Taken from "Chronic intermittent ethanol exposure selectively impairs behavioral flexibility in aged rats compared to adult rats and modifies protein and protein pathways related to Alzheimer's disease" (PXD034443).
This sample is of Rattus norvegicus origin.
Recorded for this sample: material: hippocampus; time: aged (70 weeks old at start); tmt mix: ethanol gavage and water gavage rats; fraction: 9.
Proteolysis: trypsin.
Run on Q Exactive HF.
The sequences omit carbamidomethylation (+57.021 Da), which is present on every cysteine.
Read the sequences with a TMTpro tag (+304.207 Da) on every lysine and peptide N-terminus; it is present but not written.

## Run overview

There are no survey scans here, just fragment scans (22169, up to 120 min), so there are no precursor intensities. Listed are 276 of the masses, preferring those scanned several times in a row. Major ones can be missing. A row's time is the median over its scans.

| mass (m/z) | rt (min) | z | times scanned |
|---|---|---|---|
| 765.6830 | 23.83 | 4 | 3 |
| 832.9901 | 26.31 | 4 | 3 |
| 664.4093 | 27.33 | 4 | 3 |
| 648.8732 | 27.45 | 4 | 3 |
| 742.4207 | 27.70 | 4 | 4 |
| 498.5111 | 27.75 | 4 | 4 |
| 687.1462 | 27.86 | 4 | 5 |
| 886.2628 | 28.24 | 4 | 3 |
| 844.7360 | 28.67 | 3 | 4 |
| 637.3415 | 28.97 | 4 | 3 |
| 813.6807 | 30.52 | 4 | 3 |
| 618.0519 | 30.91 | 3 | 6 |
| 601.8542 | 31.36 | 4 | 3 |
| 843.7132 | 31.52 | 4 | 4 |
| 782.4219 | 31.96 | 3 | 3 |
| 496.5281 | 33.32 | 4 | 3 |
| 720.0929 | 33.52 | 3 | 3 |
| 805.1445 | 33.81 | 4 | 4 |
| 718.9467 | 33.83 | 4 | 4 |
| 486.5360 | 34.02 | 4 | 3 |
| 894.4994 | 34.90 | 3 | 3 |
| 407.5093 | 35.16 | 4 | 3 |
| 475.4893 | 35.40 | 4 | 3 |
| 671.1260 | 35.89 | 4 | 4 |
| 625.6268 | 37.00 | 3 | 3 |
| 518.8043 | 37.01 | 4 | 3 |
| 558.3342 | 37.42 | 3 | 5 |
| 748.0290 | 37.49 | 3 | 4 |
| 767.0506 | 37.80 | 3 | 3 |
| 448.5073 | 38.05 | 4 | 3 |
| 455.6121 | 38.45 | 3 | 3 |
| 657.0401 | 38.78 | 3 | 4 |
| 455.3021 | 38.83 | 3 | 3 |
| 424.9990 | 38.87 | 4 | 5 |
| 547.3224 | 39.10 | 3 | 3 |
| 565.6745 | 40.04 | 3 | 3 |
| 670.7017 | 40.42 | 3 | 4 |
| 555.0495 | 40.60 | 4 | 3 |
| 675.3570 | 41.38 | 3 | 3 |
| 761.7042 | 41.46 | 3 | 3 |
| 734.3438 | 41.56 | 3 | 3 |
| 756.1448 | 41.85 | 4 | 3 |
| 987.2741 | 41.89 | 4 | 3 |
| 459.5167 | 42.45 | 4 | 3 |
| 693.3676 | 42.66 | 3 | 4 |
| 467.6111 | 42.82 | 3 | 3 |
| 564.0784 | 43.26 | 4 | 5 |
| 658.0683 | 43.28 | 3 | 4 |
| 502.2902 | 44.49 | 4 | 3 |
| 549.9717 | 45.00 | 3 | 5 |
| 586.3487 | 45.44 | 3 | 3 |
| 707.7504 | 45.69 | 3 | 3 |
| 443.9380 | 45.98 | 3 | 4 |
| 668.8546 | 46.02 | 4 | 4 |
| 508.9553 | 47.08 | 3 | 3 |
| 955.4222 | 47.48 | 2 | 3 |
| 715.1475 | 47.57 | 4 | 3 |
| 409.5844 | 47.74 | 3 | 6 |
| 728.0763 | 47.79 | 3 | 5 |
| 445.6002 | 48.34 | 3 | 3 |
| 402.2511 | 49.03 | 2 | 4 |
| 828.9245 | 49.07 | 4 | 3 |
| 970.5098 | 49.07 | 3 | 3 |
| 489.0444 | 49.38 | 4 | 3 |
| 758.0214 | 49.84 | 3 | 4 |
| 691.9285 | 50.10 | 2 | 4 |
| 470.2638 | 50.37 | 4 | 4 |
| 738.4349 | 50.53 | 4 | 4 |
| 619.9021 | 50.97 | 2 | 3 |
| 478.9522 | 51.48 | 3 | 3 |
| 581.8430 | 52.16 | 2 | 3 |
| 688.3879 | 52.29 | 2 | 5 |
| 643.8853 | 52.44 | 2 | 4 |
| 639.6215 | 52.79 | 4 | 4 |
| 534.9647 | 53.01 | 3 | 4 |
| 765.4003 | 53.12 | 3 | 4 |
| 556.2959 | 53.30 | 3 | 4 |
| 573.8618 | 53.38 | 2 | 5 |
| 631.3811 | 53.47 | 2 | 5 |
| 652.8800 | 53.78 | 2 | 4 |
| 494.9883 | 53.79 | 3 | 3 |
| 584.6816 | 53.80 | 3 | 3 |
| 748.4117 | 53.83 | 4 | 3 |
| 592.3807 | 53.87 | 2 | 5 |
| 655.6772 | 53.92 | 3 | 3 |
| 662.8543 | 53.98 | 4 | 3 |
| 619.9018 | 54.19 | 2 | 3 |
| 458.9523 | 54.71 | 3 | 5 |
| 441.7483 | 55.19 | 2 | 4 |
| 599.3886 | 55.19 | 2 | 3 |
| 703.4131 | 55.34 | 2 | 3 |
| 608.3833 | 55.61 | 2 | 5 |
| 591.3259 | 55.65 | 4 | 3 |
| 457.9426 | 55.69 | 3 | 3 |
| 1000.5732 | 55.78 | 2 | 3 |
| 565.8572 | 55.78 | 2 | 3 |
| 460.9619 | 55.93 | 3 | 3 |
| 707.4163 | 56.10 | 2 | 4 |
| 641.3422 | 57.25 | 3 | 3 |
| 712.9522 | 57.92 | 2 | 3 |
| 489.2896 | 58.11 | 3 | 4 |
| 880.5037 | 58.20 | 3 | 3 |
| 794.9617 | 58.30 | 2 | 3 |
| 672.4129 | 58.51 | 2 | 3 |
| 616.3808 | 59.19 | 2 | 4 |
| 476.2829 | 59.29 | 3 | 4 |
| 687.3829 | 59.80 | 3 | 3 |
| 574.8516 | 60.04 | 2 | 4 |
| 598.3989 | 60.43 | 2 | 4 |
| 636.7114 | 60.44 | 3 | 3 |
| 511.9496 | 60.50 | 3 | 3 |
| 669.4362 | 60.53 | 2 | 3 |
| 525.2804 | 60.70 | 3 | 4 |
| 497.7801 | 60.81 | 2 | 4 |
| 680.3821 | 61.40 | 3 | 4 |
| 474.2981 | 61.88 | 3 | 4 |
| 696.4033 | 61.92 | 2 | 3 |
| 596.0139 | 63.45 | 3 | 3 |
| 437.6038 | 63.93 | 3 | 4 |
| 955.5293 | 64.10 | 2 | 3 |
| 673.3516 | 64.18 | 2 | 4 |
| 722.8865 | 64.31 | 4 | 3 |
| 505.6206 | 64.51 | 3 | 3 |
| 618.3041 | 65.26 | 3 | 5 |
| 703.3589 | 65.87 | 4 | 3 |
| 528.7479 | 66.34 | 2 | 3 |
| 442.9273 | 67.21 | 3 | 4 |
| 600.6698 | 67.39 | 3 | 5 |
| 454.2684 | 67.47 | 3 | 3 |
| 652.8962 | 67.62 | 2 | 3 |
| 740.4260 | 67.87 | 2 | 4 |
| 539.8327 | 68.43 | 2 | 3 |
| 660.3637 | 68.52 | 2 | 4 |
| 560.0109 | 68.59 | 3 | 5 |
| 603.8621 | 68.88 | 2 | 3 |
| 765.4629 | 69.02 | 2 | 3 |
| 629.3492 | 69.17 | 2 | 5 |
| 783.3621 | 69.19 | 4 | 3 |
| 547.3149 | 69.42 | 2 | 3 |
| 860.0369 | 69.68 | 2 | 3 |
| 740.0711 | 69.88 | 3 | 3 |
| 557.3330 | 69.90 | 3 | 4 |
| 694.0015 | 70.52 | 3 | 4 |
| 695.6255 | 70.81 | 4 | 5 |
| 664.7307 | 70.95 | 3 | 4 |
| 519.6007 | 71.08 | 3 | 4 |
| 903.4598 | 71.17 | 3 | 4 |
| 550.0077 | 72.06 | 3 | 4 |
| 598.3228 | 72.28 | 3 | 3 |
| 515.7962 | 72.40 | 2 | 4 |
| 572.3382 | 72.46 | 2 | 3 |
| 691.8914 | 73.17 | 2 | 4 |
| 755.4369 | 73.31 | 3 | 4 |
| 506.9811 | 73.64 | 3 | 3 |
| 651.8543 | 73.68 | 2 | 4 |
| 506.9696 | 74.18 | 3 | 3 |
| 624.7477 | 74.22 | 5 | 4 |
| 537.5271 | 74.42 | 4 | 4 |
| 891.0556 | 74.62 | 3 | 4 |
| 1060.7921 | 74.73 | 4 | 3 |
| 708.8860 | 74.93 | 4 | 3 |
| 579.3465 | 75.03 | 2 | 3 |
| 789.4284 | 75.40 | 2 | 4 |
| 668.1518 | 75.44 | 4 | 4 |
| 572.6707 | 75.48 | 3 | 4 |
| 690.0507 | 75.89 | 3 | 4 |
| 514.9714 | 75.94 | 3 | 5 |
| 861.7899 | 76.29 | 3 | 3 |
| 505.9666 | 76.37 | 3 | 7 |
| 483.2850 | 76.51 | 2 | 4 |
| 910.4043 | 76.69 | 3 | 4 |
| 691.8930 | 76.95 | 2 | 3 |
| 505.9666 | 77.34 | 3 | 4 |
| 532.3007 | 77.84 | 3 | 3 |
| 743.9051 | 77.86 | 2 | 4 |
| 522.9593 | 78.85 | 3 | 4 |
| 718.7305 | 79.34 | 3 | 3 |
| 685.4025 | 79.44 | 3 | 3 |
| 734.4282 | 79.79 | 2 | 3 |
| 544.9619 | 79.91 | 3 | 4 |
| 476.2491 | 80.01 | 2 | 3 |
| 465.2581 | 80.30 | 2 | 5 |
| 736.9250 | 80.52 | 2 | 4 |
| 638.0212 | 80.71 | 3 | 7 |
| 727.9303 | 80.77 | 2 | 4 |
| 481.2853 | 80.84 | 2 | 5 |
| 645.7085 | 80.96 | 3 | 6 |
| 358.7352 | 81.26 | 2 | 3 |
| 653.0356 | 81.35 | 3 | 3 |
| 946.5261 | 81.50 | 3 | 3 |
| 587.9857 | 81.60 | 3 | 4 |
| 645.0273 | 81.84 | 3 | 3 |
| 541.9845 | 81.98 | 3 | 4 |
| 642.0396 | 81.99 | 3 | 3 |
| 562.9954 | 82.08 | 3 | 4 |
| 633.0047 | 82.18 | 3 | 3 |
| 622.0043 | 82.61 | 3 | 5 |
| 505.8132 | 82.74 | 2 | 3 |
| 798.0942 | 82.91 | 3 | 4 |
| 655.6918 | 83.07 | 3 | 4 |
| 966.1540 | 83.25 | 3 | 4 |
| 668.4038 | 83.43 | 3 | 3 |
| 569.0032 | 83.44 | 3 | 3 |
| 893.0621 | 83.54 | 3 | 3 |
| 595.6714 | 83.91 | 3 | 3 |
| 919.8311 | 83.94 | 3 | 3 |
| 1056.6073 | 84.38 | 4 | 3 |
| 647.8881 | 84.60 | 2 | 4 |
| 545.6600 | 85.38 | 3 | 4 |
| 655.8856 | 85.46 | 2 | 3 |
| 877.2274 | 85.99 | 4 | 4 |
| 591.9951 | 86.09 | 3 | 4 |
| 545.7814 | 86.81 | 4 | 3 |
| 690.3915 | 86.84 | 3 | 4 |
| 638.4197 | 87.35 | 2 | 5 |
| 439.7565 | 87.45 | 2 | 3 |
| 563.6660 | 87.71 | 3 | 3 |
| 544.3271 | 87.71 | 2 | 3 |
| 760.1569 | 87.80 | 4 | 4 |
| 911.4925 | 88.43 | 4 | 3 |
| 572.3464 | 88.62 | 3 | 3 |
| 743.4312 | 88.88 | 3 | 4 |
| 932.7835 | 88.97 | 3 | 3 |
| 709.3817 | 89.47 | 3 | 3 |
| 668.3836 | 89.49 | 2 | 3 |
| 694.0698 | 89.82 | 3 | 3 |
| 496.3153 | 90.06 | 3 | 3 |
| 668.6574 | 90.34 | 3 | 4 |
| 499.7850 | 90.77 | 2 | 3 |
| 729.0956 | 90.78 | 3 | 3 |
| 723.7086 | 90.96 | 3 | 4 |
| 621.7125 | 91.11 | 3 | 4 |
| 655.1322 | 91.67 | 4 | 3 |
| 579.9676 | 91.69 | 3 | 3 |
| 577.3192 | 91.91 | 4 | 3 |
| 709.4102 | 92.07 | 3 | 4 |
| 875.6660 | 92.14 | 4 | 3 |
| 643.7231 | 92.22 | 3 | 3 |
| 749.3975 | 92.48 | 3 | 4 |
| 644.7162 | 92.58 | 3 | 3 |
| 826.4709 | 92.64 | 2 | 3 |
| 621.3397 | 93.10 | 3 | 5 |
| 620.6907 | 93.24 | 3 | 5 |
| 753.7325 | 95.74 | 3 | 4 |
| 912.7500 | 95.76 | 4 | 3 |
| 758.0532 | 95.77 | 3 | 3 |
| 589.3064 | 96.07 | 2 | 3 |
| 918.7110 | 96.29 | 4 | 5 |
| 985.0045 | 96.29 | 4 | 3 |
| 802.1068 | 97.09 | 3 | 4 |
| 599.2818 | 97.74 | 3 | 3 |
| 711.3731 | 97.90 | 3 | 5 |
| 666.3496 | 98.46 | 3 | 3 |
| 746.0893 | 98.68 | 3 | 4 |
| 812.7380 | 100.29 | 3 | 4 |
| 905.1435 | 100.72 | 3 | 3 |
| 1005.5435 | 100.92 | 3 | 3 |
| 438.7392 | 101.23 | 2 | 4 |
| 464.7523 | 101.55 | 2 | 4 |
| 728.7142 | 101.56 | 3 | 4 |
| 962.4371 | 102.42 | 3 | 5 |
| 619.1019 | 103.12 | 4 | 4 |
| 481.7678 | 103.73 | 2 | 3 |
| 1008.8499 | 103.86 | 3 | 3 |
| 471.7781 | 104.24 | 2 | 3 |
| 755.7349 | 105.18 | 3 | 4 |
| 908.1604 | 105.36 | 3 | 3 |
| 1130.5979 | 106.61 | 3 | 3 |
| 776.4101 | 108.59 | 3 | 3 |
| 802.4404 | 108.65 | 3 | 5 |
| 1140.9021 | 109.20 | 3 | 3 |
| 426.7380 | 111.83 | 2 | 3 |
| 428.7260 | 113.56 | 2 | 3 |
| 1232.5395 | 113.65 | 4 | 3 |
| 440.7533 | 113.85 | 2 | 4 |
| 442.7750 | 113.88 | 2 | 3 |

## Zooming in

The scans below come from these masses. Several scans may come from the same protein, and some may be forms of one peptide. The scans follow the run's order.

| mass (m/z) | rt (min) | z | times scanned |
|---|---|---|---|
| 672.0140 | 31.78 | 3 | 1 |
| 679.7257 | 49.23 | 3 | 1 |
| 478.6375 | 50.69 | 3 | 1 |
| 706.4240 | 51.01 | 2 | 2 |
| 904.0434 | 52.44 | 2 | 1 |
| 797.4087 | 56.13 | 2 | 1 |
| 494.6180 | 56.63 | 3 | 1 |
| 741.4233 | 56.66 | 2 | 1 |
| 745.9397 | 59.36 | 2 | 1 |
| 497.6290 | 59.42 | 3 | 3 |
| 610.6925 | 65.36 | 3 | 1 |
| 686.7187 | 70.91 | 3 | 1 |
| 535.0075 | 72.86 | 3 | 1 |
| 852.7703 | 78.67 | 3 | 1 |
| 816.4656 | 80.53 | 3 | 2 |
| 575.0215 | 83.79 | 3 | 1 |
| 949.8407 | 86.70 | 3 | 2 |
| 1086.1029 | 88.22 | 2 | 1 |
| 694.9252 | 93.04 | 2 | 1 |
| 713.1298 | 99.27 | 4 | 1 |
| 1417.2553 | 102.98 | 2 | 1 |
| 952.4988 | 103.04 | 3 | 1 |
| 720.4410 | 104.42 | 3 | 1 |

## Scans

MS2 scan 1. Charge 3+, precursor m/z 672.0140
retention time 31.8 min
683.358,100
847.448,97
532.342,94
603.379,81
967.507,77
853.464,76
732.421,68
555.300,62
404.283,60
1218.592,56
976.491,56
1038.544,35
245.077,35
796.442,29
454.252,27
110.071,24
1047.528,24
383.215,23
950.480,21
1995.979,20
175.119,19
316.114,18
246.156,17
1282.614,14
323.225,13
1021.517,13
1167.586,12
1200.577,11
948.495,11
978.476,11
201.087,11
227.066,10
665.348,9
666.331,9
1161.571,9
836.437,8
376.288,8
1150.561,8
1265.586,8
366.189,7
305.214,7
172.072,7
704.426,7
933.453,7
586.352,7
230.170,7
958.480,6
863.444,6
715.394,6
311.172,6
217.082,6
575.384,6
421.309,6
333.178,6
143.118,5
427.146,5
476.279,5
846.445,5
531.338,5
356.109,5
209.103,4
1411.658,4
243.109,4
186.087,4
Peak labels: imm H 110.071, int NG 172.072, y1 175.119, int AN 186.087, int AE 201.087, int AH 209.103, int ED-CO 217.082, int ED-H2O 227.066, int ANG 243.109, int ED 245.077, y2 246.156, cleaved tag 305.214, int AED 316.114, y6-H2O²⁺ 333.178, y3-NH3 366.189, a1 376.288, y3 383.215, b1 404.283, y4 454.252, b2 532.342, y5 555.300, a3 575.384, b3-NH3 586.352, b3 603.379, y6-H2O 665.348, y6 683.358, a4 704.426, b4-NH3 715.394, b4 732.421, y7 796.442, y8-NH3 836.437, b5 847.448, y8 853.464, a6 948.495, y9-NH3 950.480, b6-H2O 958.480, y9 967.507, b6 976.491, y10-NH3 1021.517, y10 1038.544, b7 1047.528, y11-NH3 1150.561, b8 1161.571, y11 1167.586, b9-H2O 1200.577, b9 1218.592, y12-NH3 1265.586, y12 1282.614, y13 1411.658
Top hit: VQAEDEANGLQTAHAR
Est. probability: 99%
Runners-up: none

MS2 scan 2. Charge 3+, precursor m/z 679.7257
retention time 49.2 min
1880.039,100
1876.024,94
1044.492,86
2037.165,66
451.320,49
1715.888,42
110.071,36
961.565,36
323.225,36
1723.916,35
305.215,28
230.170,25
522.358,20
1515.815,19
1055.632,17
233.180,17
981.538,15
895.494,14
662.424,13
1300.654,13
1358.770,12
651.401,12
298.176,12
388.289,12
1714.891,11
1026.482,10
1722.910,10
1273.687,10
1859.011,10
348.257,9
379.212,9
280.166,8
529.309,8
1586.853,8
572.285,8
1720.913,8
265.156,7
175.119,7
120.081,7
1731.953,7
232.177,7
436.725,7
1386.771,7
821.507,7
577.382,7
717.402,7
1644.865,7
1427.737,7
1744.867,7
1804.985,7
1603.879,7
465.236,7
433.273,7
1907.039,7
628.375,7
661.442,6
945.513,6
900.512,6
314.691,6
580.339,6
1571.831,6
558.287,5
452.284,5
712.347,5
Peak labels: imm F 120.081, cleaved tag 305.215, y1 451.320, y2 522.358, y3 651.401, y5 821.507, y6 981.538, b6 1273.687, y9 1300.654, a7 1358.770, b7 1386.771, b8 1515.815, b9 1586.853, precursor 2037.165
Top hit: KGFDCGLEAK
Est. probability: 99%
Runners-up: none

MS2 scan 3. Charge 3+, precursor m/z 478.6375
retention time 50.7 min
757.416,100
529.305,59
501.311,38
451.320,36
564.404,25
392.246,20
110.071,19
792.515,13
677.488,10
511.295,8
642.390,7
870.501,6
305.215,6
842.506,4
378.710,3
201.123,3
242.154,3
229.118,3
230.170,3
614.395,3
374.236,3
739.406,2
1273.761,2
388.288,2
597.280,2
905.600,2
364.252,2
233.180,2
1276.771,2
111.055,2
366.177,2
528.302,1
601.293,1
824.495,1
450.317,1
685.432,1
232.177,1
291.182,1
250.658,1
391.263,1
Peak labels: imm H 110.071, int LD-CO 201.123, int LD 229.118, cleaved tag 305.215, a1 364.252, int HLD 366.177, b1 392.246, y1 451.320, a2 501.311, b2-H2O 511.295, b2 529.305, y2 564.404, a3 614.395, b3 642.390, y3 677.488, b4-H2O 739.406, b4 757.416, y4 792.515, a5 842.506, b5 870.501, y5 905.600
Top hit: SHLDLLK
Est. probability: 75%
Runners-up: SHLDILK, 10%; SHLDLIK, 10%
I/L variants: identical fragment masses.

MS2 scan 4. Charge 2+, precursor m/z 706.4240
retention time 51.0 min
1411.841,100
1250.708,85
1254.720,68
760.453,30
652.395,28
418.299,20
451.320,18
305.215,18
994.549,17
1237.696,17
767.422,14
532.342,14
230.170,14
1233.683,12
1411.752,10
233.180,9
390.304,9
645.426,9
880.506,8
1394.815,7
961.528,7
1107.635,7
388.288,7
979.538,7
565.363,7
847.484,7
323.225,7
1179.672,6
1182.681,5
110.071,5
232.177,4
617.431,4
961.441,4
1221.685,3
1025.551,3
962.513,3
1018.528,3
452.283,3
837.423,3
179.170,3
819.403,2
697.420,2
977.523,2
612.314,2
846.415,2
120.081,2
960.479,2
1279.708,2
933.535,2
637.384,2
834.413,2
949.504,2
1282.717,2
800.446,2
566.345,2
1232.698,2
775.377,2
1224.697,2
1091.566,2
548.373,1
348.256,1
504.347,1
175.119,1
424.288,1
Peak labels: cleaved tag 305.215, a1 390.304, b1 418.299, y1 451.320, a2 504.347, b2 532.342, y2 565.363, a3 617.431, b3 645.426, y3 652.395, precursor-H2O²⁺ 697.420, b4 760.453, y4 767.422, b5 847.484, y5 880.506, a6 933.535, b6 961.528, y6-NH3 977.523, y6 994.549, precursor 1411.841
Top hit: LNLDSNK
Est. probability: 99%
Runners-up: none

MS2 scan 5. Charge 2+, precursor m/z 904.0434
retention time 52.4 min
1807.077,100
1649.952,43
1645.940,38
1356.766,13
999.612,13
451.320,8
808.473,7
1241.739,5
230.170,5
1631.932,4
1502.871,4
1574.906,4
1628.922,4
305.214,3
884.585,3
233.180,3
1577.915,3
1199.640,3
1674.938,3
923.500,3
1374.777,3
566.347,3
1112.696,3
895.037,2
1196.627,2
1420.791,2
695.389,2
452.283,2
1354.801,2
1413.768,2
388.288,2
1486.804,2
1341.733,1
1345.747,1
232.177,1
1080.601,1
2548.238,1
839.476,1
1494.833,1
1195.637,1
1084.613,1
Peak labels: cleaved tag 305.214, y1 451.320, b1 452.283, y2 566.347, y3 695.389, y4 808.473, b2 884.585, precursor-H2O²⁺ 895.037, y5 923.500, b3 999.612, b4 1112.696, b5 1241.739, b6 1356.766, precursor 1807.077
Top hit: FKDLEDK
Est. probability: 99%
Runners-up: none

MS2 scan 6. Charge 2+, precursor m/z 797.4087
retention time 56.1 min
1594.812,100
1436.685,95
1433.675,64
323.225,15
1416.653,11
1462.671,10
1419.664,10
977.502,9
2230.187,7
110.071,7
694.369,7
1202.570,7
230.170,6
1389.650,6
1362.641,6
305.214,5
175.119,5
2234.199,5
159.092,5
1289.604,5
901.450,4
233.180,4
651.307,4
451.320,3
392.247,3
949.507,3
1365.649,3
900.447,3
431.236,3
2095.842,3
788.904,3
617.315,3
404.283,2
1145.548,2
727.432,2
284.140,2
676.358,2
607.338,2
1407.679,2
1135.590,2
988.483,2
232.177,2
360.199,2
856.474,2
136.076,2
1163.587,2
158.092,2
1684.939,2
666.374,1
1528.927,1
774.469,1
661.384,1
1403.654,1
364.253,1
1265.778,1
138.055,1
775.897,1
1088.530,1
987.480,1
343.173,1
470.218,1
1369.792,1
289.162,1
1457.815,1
Peak labels: y1-NH3 158.092, imm W 159.092, y1 175.119, y3 289.162, cleaved tag 305.214, y4-NH3 343.173, y4 360.199, a1 364.253, b1 392.247, y5 431.236, b4 607.338, y6 617.315, a5 666.374, b5-H2O 676.358, b5 694.369, y8 900.447, a7 949.507, b7 977.502, y9 987.480, y10 1088.530, a8 1135.590, y11 1145.548, b8 1163.587, y12 1202.570
Top hit: SGGTSPWWAAGGR
Est. probability: 90%
Runners-up: none

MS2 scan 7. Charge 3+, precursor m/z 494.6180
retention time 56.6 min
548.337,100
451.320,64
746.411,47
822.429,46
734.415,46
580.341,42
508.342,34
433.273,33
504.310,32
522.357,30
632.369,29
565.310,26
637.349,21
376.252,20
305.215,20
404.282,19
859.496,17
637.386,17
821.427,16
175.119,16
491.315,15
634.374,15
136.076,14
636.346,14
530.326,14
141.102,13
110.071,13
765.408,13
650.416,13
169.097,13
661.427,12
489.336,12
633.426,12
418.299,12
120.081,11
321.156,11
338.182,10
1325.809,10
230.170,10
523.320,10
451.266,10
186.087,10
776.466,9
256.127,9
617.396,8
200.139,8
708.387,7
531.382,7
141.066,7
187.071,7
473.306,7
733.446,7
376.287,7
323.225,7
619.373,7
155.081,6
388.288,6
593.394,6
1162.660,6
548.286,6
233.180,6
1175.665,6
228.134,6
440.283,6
Peak labels: imm Y 136.076, y1 175.119, int GGA 186.087, int GIG 228.134, cleaved tag 305.215, y2-NH3 321.156, y2 338.182, a1 376.287, b1 404.282, y3 451.266, b2-H2O 473.306, b2 491.315, b3-H2O 530.326, y4-NH3 548.286, b3 548.337, y4 565.310, a4 633.426, y5 636.346, b4 661.427, y8 821.427
Top hit: VSGIGGAANLYR
Est. probability: 99%
Runners-up: none

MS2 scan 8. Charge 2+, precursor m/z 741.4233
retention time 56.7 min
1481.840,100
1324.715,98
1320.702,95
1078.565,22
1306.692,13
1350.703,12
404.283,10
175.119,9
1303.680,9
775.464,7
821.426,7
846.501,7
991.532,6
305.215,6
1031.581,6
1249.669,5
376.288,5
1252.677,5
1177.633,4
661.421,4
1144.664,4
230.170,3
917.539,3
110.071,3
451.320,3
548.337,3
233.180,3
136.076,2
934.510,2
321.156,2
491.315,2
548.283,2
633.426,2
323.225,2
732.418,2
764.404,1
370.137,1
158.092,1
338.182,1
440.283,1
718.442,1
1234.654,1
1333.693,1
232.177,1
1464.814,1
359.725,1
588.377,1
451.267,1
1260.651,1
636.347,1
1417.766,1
Same neutral mass as scan 7, at another charge and at about the same time. Shared peaks include scan 7's b2, b3, b4, y1, y2, y3, y5 and y8.
Peak labels: imm Y 136.076, y1-NH3 158.092, y1 175.119, cleaved tag 305.215, y2-NH3 321.156, y2 338.182, a1 376.288, b1 404.283, y3 451.267, b2 491.315, y4-NH3 548.283, b3 548.337, a4 633.426, y5 636.347, b4 661.421, b5 718.442, precursor-H2O²⁺ 732.418, y7 764.404, b6 775.464, y8 821.426, b7 846.501, b8 917.539, y9 934.510, y10 991.532, b9 1031.581, y11 1078.565, b10 1144.664, precursor 1481.840
Top hit: VSGIGGAANLYR
Est. probability: 99%
Runners-up: none

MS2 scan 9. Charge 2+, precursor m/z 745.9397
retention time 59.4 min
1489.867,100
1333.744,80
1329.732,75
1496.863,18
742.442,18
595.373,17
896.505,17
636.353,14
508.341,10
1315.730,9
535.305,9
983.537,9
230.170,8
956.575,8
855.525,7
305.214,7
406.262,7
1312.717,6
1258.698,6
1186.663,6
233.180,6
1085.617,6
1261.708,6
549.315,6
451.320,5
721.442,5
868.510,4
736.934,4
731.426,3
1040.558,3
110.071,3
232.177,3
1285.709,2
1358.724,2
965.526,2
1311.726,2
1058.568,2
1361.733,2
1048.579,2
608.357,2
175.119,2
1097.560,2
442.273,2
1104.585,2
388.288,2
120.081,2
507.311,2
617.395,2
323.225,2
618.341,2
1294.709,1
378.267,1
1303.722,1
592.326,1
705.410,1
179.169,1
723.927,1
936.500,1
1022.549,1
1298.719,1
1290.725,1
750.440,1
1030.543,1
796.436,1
Peak labels: imm F 120.081, cleaved tag 305.214, a1 378.267, b1 406.262, y1 451.320, a2 507.311, y2 508.341, b2 535.305, y3 595.373, a3 608.357, b3-H2O 618.341, b3 636.353, b4-H2O 731.426, precursor-H2O²⁺ 736.934, y4 742.442, y5 855.525, a5 868.510, b5 896.505, y6 956.575, b6-H2O 965.526, b6 983.537, b7-H2O 1022.549, b7 1040.558, y7 1085.617
Top hit: TETLFSGK
Est. probability: 99%
Runners-up: none

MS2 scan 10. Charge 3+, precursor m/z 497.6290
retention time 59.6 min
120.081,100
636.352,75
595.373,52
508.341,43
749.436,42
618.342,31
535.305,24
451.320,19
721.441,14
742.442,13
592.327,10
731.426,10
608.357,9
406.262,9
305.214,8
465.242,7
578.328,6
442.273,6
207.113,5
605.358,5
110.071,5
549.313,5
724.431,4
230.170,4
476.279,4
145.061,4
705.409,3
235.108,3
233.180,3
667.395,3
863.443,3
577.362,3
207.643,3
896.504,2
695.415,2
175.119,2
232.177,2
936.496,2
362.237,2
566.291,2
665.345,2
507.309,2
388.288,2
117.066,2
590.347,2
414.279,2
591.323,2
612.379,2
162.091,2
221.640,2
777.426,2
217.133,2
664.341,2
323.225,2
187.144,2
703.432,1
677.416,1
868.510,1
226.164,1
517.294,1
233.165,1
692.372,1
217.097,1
The same neutral mass as scan 9, in a different charge state and at about the same time. The peaks in common include that scan's b1, b2, b3, b5, y1, y2, y3 and y4.
Peak labels: int SG-CO 117.066, imm F 120.081, int SG 145.061, int FS-CO 207.113, int FS-H2O 217.097, y1²⁺ 226.164, int FS 235.108, cleaved tag 305.214, b1 406.262, y1 451.320, a2 507.309, y2 508.341, b2-H2O 517.294, b2 535.305, y3-H2O 577.362, y3 595.373, a3 608.357, b3-H2O 618.342, b3 636.352, a4 721.441, y4-H2O 724.431, b4-H2O 731.426, y4 742.442, b4 749.436, a5 868.510, b5 896.504
Top hit: TETLFSGK
Est. probability: 99%
Runners-up: none

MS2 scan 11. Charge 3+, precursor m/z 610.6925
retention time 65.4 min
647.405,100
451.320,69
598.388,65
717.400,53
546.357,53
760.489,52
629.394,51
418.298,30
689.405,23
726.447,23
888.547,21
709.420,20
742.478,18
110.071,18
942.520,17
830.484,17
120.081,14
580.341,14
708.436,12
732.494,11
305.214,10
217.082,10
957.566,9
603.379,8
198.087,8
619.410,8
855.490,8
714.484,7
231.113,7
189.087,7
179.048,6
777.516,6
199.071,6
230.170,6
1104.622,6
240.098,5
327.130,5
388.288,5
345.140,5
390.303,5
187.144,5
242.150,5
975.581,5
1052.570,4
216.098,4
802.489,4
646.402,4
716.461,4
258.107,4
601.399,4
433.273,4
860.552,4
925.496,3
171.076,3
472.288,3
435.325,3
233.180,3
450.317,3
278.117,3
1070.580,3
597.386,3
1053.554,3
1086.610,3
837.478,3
Peak labels: imm F 120.081, int SE-CO 189.087, int QS-H2O 198.087, int SE-H2O 199.071, int QS 216.098, int SE 217.082, int EQ-H2O 240.098, int LQ 242.150, int EQ 258.107, cleaved tag 305.214, int QSE-H2O 327.130, int QSE 345.140, a1 390.303, b1 418.298, y1 451.320, b2 546.357, y2 598.388, a3 619.410, b3-H2O 629.394, b3 647.405, y3-H2O 708.436, y3-NH3 709.420, y3 726.447, a4 732.494, b4-H2O 742.478, b4 760.489, y4-H2O 837.478, y4 855.490, a5 860.552, b5 888.547, y5-NH3 925.496, y5 942.520, b6-H2O 957.566, b6 975.581, y6-H2O 1052.570, y6-NH3 1053.554, y6 1070.580, b7-H2O 1086.610, b7 1104.622
Top hit: LQTLQSEQFK
Est. probability: 99%
Runners-up: none

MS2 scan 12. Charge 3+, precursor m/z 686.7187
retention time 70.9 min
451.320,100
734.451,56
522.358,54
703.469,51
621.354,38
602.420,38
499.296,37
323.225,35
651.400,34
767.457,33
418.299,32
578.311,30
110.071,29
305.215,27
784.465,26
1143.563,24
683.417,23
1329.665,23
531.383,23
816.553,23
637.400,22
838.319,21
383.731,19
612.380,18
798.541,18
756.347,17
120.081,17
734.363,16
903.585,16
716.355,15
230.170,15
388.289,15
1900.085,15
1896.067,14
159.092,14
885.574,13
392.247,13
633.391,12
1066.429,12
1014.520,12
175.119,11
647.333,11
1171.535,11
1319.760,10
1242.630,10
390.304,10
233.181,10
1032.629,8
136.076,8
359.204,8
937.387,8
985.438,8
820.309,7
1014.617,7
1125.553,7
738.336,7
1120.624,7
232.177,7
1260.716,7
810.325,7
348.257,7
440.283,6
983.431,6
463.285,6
Peak labels: cleaved tag 305.215, a1 390.304, b1 418.299, y1 451.320, y2 522.358, b2 531.383, b3 602.420, y3-H2O 633.391, y3 651.400, b4 703.469, b5-H2O 798.541, b5 816.553, b6-H2O 885.574, b6 903.585, b7-H2O 1014.617, b7 1032.629, b9 1260.716
Top hit: ILATLSENNM[+15.9949]EAK
Est. probability: 99%
Runners-up: none

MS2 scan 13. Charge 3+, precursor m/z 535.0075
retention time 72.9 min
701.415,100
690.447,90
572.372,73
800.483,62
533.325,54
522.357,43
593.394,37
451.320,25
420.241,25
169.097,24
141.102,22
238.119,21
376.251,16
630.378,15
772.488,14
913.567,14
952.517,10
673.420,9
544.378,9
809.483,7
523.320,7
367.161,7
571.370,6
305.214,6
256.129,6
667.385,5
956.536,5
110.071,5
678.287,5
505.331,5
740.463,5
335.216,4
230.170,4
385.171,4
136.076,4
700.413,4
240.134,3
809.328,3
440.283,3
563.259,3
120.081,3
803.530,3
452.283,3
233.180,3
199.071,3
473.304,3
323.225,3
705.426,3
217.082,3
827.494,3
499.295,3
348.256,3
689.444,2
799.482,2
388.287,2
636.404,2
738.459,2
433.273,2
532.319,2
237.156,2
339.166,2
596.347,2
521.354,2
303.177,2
Peak labels: int PA-CO 141.102, int PA 169.097, int PAA 240.134, cleaved tag 305.214, b1 420.241, y1 451.320, a2 505.331, y2 522.357, b2 533.325, y3 593.394, b3 630.378, y4-NH3 673.420, y4 690.447, b4 701.415, a5 772.488, b5 800.483, y5 803.530, b6 913.567
Top hit: DIPAVLPAAK
Est. probability: 99%
Runners-up: none

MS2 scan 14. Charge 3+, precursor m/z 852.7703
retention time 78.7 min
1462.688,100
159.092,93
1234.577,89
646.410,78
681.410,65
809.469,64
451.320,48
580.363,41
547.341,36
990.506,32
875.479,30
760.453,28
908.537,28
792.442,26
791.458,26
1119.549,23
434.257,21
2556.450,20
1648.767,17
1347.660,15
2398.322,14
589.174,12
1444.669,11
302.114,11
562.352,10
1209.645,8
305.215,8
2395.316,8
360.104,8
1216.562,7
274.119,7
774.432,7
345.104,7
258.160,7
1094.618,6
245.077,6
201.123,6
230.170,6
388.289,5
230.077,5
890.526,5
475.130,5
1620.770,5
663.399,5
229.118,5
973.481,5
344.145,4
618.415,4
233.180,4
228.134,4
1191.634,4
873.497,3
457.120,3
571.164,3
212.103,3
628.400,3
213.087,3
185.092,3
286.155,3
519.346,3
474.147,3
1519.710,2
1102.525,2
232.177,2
Peak labels: imm W 159.092, int DI-CO 201.123, int VQ 228.134, int DI 229.118, int ND 230.077, int DE 245.077, int WV-CO 258.160, int DW-CO 274.119, int WV 286.155, int DW 302.114, cleaved tag 305.215, int DID 344.145, int NDD 345.104, int DDE 360.104, b1 434.257, y1 451.320, int NDDE 474.147, int DDED 475.130, a2 519.346, b2 547.341, y2-H2O 562.352, y2 580.363, a3 618.415, b3-H2O 628.400, b3 646.410, y3-H2O 663.399, y3 681.410, b4 760.453, y4-H2O 791.458, y4-NH3 792.442, y4 809.469, b5 875.479, y5-H2O 890.526, y5 908.537, b6-NH3 973.481, b6 990.506, y6 1094.618, b7-NH3 1102.525, b7 1119.549, y7-H2O 1191.634, y7 1209.645, b8-H2O 1216.562, b8 1234.577, b9 1347.660, b10-H2O 1444.669, b10 1462.688, a11 1620.770, b11 1648.767
Top hit: ELVNDDEDIDWVQTEK
Est. probability: 99%
Runners-up: none

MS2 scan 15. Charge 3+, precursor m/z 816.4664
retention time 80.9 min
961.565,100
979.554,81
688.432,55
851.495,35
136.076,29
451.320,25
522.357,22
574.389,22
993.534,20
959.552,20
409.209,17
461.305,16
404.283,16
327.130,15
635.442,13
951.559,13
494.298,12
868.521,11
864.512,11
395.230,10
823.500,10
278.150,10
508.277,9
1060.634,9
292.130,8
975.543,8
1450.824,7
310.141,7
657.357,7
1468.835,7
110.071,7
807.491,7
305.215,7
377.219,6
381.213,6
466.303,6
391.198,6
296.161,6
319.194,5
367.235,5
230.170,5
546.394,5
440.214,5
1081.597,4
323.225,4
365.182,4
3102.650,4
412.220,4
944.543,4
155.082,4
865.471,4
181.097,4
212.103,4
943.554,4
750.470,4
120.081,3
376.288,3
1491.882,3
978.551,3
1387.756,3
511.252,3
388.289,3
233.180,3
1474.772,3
Peak labels: nothing assigned
Top hit: none found

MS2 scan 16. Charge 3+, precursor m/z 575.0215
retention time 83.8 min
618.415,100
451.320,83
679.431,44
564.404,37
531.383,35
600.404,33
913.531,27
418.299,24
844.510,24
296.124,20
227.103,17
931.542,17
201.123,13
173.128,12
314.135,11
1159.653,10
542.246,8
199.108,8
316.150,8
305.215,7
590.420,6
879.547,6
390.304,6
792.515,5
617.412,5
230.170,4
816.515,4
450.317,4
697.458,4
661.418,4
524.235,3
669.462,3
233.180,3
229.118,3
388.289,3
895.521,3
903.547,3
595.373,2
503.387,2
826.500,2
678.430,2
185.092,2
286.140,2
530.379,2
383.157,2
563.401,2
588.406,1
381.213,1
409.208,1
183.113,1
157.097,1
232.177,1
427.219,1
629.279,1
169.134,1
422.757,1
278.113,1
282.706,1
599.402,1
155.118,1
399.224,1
Peak labels: int SP-CO 157.097, int LS-CO 173.128, int LS-H2O 183.113, int SP 185.092, int PE-CO 199.108, int LS 201.123, int PE 227.103, int LD 229.118, y2²⁺ 282.706, int SPE-H2O 296.124, cleaved tag 305.215, int SPE 314.135, int SLD 316.150, a1 390.304, b1 418.299, int LSPE 427.219, y1 451.320, a2 503.387, b2 531.383, int PESLD 542.246, y2 564.404, a3 590.420, b3-H2O 600.404, b3 618.415, y3-H2O 661.418, y3 679.431, b4-H2O 697.458, y4 792.515, a5 816.515, b5-H2O 826.500, b5 844.510, y5 879.547, a6 903.547, b6-H2O 913.531, b6 931.542, b8 1159.653
Top hit: LLSPESLDIK
Est. probability: 99%
Runners-up: none

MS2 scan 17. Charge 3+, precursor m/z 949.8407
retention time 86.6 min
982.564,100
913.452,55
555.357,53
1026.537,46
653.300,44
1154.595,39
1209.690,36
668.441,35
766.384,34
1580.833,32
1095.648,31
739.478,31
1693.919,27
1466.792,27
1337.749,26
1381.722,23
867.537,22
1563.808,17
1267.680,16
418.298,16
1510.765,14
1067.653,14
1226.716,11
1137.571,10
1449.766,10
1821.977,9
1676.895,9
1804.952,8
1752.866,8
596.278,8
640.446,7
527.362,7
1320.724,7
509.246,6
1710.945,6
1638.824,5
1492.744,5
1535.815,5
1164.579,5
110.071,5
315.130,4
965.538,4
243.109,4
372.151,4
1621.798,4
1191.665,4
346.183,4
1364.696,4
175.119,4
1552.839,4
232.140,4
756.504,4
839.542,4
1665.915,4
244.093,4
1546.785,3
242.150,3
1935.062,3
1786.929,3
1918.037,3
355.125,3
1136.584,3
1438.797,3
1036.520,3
Peak labels: imm H 110.071, y1 175.119, y2 232.140, int LQ 242.150, int NQ 243.109, int QD 244.093, int AQD 315.130, y3 346.183, int NQE 372.151, b1 418.298, y4 509.246, a2 527.362, b2 555.357, y5 596.278, a3 640.446, y6 653.300, b3 668.441, b4 739.478, y7 766.384, a5 839.542, b5 867.537, y8 913.452, b6-NH3 965.538, b6 982.564, y9 1026.537, a7 1067.653, b7 1095.648, y10-H2O 1136.584, y10-NH3 1137.571, y10 1154.595, b8 1209.690, y11 1267.680, b9-NH3 1320.724, b9 1337.749, y12-NH3 1364.696, y12 1381.722, a10 1438.797, b10-NH3 1449.766, b10 1466.792, y13-H2O 1492.744, y13 1510.765, a11 1552.839, b11-NH3 1563.808, b11 1580.833, y14-NH3 1621.798, y14 1638.824, a12 1665.915, b12-NH3 1676.895, b12 1693.919, y15 1752.866, b13-NH3 1804.952, b13 1821.977, b14-NH3 1918.037, b14 1935.062
Top hit: LHIAQDINQENLQLFLGSYNGR
Est. probability: 99%
Runners-up: none

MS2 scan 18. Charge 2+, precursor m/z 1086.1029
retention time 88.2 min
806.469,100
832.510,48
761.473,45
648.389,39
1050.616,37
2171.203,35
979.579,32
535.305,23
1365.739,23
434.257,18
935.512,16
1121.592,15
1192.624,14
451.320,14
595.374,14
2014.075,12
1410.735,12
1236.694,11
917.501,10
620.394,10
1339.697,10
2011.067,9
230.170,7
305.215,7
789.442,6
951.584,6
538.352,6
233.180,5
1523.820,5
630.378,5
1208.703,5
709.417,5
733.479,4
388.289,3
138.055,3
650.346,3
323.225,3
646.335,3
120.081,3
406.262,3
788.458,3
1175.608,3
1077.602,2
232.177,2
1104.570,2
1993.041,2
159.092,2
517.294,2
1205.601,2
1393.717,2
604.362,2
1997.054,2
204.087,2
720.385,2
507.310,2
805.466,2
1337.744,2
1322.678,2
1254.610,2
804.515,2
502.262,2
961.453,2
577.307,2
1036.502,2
Peak labels: imm F 120.081, imm W 159.092, cleaved tag 305.215, a1 406.262, b1 434.257, y1 451.320, a2 507.310, b2-H2O 517.294, b2 535.305, y2 538.352, y3 595.374, a3 620.394, b3-H2O 630.378, b3 648.389, y4 709.417, a4 733.479, b4 761.473, y5-H2O 788.458, y5-NH3 789.442, a5 804.515, y5 806.469, b5 832.510, y6-H2O 917.501, y6 935.512, a6 951.584, b6 979.579, b7 1050.616, y7-NH3 1104.570, y7 1121.592, y8-NH3 1175.608, y8 1192.624, a8 1208.703, b8 1236.694, y9-NH3 1322.678, a9 1337.744, y9 1339.697, b9 1365.739, y10-NH3 1393.717, y10 1410.735, y11 1523.820, precursor 2171.203
Top hit: ETIIAFAWEPNGSK
Est. probability: 99%
Runners-up: none

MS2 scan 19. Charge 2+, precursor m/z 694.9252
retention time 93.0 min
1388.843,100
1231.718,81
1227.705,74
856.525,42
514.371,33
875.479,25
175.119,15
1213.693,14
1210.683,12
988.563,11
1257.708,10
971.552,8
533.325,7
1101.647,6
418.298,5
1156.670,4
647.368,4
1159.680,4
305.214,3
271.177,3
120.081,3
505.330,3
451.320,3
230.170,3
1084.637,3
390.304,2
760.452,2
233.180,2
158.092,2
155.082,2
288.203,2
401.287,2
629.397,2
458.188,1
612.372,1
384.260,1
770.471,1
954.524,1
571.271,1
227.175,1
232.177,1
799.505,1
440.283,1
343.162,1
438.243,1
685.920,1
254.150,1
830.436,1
Peak labels: y1-NH3 158.092, y1 175.119, y2-NH3 271.177, y2 288.203, cleaved tag 305.214, int DGGL 343.162, y3-NH3 384.260, a1 390.304, y3 401.287, b1 418.298, a2 505.330, y4 514.371, b2 533.325, y5-NH3 612.372, y5 629.397, b4 647.368, precursor-H2O²⁺ 685.920, b5 760.452, y7 799.505, y8 856.525, b6 875.479, y9-NH3 954.524, y9 971.552, b7 988.563, b8 1101.647, precursor 1388.843
Top hit: LDGGLDLLLR
Est. probability: 99%
Runners-up: none

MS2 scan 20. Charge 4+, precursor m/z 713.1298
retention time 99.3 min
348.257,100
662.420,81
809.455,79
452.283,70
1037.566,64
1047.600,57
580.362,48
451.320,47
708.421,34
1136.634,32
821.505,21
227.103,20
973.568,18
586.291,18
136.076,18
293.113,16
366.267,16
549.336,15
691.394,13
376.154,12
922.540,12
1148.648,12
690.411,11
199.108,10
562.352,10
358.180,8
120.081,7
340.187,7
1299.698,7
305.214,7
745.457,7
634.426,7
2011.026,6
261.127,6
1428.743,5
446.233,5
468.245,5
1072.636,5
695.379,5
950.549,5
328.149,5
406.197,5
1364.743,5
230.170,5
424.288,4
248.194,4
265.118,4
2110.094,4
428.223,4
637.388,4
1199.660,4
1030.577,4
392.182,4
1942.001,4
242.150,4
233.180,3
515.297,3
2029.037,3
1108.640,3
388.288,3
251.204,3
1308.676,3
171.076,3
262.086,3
Peak labels: imm F 120.081, imm Y 136.076, int TP 199.108, int PE 227.103, int LQ 242.150, int LM[+15.9949] 261.127, int CT 262.086, int YE-CO 265.118, int YE 293.113, cleaved tag 305.214, int TPE 328.149, int PEL 340.187, int PLM[+15.9949] 358.180, int M[+15.9949]LD 376.154, int VYE 392.182, int YEL 406.197, a1 424.288, y1 451.320, b1 452.283, int PELQ 468.245, y6-H2O²⁺ 515.297, b2 549.336, y2-H2O 562.352, y2 580.362, int PLM[+15.9949]LD 586.291, a3 634.426, b3 662.420, y3-H2O 690.411, y3-NH3 691.394, y3 708.421, b4-CH4SO 745.457, b4 809.455, y4 821.505, b5 922.540, y5 950.549, b6-CH4SO 973.568, y6-NH3 1030.577, b6 1037.566, y6 1047.600, b7-CH4SO 1072.636, a7 1108.640, b7 1136.634, y7 1148.648, b8 1299.698, y8 1308.676, b9-CH4SO 1364.743, b9 1428.743
Top hit: FPLM[+15.9949]LDVYELCTPELQEK
Est. probability: 99%
Runners-up: none

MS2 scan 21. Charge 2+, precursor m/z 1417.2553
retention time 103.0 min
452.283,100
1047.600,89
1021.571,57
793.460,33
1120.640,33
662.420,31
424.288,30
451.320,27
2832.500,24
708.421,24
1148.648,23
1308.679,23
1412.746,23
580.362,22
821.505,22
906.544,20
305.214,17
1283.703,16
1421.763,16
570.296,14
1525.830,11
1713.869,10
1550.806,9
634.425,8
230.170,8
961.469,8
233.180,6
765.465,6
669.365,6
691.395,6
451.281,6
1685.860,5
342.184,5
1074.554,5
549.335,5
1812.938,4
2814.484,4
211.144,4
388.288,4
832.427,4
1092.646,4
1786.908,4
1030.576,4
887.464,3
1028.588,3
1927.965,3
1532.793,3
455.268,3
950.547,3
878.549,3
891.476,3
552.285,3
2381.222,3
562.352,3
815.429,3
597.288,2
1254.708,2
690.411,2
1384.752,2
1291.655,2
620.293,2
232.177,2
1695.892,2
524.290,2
Relative to scan 20, the neutral mass is about 15.99 Da lighter. Shared peaks include scan 20's y1, y2, y3, y4, y5, y6, y7 and y8. Moved by the same mass: scan 20's b4 to 793.460, b5 to 906.544, b6 to 1021.571, b7 to 1120.640, b8 to 1283.703.
Peak labels: int PL 211.144, cleaved tag 305.214, int PLM 342.184, a1 424.288, y1 451.320, b1 452.283, int PLML 455.268, b2 549.335, y2-H2O 562.352, int PLMLD 570.296, y2 580.362, int PELQE 597.288, a3 634.425, b3 662.420, int PLMLDV 669.365, y3-H2O 690.411, y3-NH3 691.395, y3 708.421, a4 765.465, b4 793.460, y4 821.505, a5 878.549, b5 906.544, y5 950.547, b6 1021.571, y6-NH3 1030.576, y6 1047.600, a7 1092.646, b7 1120.640, y7 1148.648, b8 1283.703, y8-NH3 1291.655, y8 1308.679, a9 1384.752, b9 1412.746, y9 1421.763, b10 1525.830, y10-H2O 1532.793, y10 1550.806, b11 1685.860, y11 1713.869, b12 1786.908, y12 1812.938, y13 1927.965
Top hit: FPLMLDVYELCTPELQEK
Est. probability: 99%
Runners-up: none

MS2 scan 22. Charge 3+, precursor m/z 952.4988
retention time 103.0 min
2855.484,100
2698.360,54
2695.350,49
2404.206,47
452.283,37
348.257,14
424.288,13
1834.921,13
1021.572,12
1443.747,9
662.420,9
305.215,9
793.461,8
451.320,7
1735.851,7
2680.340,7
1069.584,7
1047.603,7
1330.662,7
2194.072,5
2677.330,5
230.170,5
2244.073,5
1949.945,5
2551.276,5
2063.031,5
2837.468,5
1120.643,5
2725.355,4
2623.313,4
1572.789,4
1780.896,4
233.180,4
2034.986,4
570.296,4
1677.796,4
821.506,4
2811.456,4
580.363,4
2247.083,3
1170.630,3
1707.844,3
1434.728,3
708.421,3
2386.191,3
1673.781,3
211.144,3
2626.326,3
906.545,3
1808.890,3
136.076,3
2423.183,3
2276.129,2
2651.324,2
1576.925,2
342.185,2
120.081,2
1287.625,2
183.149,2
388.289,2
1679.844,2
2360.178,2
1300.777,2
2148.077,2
Relative to scan 21, this peptide measures about 21.98 Da heavier. Shared peaks include scan 21's b5, b6, b7, y1, y2, y3, y4 and y6. Moved by the same mass: scan 21's b9 to 1434.728, b11 to 1707.844, b12 to 1808.890, y10 to 1572.789, y11 to 1735.851.
Peak labels: imm F 120.081, imm Y 136.076, cleaved tag 305.215, int PLM 342.185, a1 424.288, y1 451.320, b1 452.283, int PLMLD 570.296, y2 580.363, b3 662.420, y3 708.421, b4 793.461, y4 821.506, b5 906.545, b6 1021.572, y6 1047.603, b7 1120.643, b9 1434.728, y10 1572.789, a11 1679.844, b11 1707.844, y11 1735.851, a12 1780.896, b12 1808.890, y12 1834.921, y13 1949.945, b14 2034.986, y14 2063.031, b15 2148.077, y15 2194.072, b16 2276.129, y17-H2O 2386.191, y17 2404.206, precursor 2855.484
Top hit: FPLMLDVYELCTPELQEK + a sodium ion in place of a proton (+21.982 Da) (site open)
Est. probability: 90%
Runners-up: none

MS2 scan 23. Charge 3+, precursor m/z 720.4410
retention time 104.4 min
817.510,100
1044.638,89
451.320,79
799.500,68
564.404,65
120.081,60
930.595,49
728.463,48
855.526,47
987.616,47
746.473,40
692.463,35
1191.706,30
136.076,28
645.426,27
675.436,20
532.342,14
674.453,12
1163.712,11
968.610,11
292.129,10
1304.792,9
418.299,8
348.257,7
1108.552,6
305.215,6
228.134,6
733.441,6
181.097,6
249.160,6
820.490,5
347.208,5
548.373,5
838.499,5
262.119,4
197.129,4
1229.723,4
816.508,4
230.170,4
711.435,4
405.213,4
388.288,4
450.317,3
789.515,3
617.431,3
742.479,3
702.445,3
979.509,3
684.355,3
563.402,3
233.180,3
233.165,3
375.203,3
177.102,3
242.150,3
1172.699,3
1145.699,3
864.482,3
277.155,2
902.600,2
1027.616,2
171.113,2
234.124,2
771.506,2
Peak labels: imm F 120.081, imm Y 136.076, int LG 171.113, int NL 228.134, int QL 242.150, int LY-CO 249.160, int GGF 262.119, int LY 277.155, int YQ 292.129, cleaved tag 305.215, int LGGF 375.203, int LYQ 405.213, b1 418.299, y1 451.320, b2 532.342, y2 564.404, a3 617.431, b3 645.426, y3-H2O 674.453, y3-NH3 675.436, y3 692.463, b4-H2O 728.463, b4 746.473, a5 789.515, b5-H2O 799.500, b5 817.510, y4-NH3 838.499, y4 855.526, a6 902.600, b6 930.595, y5 968.610, b7 987.616, b8-NH3 1027.616, b8 1044.638, a9 1163.712, y7 1172.699, b9 1191.706, y8 1229.723, b10 1304.792
Top hit: LNLTALGGFLYQLK
Est. probability: 99%
Runners-up: none

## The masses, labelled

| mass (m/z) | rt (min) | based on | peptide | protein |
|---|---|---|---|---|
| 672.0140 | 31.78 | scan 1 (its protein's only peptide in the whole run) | VQAEDEANGLQTAHAR | Clip1 (rests on one peptide) |
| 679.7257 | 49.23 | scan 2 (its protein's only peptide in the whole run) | KGFDCGLEAK | Man2a2 (rests on one peptide) |
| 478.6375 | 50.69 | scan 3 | SHLDLLK (I or L uncertain) | Arfgef3 |
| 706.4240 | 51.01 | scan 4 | LNLDSNK | Lrrtm4 (or a close relative) |
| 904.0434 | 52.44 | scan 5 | FKDLEDK | Usp14 |
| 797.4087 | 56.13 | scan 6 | SGGTSPWWAAGGR | Sarm1 |
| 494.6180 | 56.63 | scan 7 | VSGIGGAANLYR | Arfgef3 |
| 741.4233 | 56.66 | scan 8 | VSGIGGAANLYR | Arfgef3 |
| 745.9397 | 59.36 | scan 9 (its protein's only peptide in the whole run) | TETLFSGK | Gprin1 (rests on one peptide) |
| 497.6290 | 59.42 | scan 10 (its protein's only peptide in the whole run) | TETLFSGK | Gprin1 (rests on one peptide) |
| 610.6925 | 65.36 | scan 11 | LQTLQSEQFK | Lrrtm4 |
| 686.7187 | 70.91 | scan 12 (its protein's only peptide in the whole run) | ILATLSENNM[+15.9949]EAK | Mrpl46 (rests on one peptide) |
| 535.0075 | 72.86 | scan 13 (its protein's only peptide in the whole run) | DIPAVLPAAK | Yipf3 (rests on one peptide) |
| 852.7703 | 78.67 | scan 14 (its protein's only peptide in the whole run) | ELVNDDEDIDWVQTEK | Prkci (rests on one peptide) |
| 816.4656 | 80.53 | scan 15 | unassigned | - |
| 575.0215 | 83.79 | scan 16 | LLSPESLDIK | Atl1 |
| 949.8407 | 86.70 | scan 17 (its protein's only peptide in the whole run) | LHIAQDINQENLQLFLGSYNGR | Ndrg3 (rests on one peptide) |
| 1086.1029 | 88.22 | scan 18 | ETIIAFAWEPNGSK | Eif3b |
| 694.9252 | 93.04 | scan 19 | LDGGLDLLLR | Sarm1 |
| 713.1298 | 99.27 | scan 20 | FPLM[+15.9949]LDVYELCTPELQEK | Usp14 |
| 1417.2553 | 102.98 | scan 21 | FPLMLDVYELCTPELQEK | Usp14 |
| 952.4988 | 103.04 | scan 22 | FPLMLDVYELCTPELQEK plus a sodium ion in place of a proton (+21.982 Da), site not determined | Usp14 |
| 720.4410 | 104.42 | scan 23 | LNLTALGGFLYQLK | Arfgef3 |

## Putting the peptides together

- Scans 3, 7, 8 and 23: 3 peptides of ARFGEF family member 3 (Arfgef3, A0A8I5ZMK5). These scans cover residues 399-405, 1128-1141 and 1793-1804 of its 2171 residues.
- Scans 4 and 11: 2 peptides of Leucine-rich repeat transmembrane neuronal protein 4 (Lrrtm4, B4F7C5). These scans cover residues 145-154 and 282-288 of its 590 residues. 1 of the peptides could also come from a close relative.
- Scans 5, 20, 21 and 22: 2 peptides of Ubiquitin carboxyl-terminal hydrolase (Usp14, Q5U2N2). These scans cover residues 349-366 and 374-380 of its 493 residues.
- Scans 6 and 19: 2 peptides of NAD(+) hydrolase SARM1 (Sarm1, D3ZUM2). These scans cover residues 36-48 and 122-131 of its 724 residues.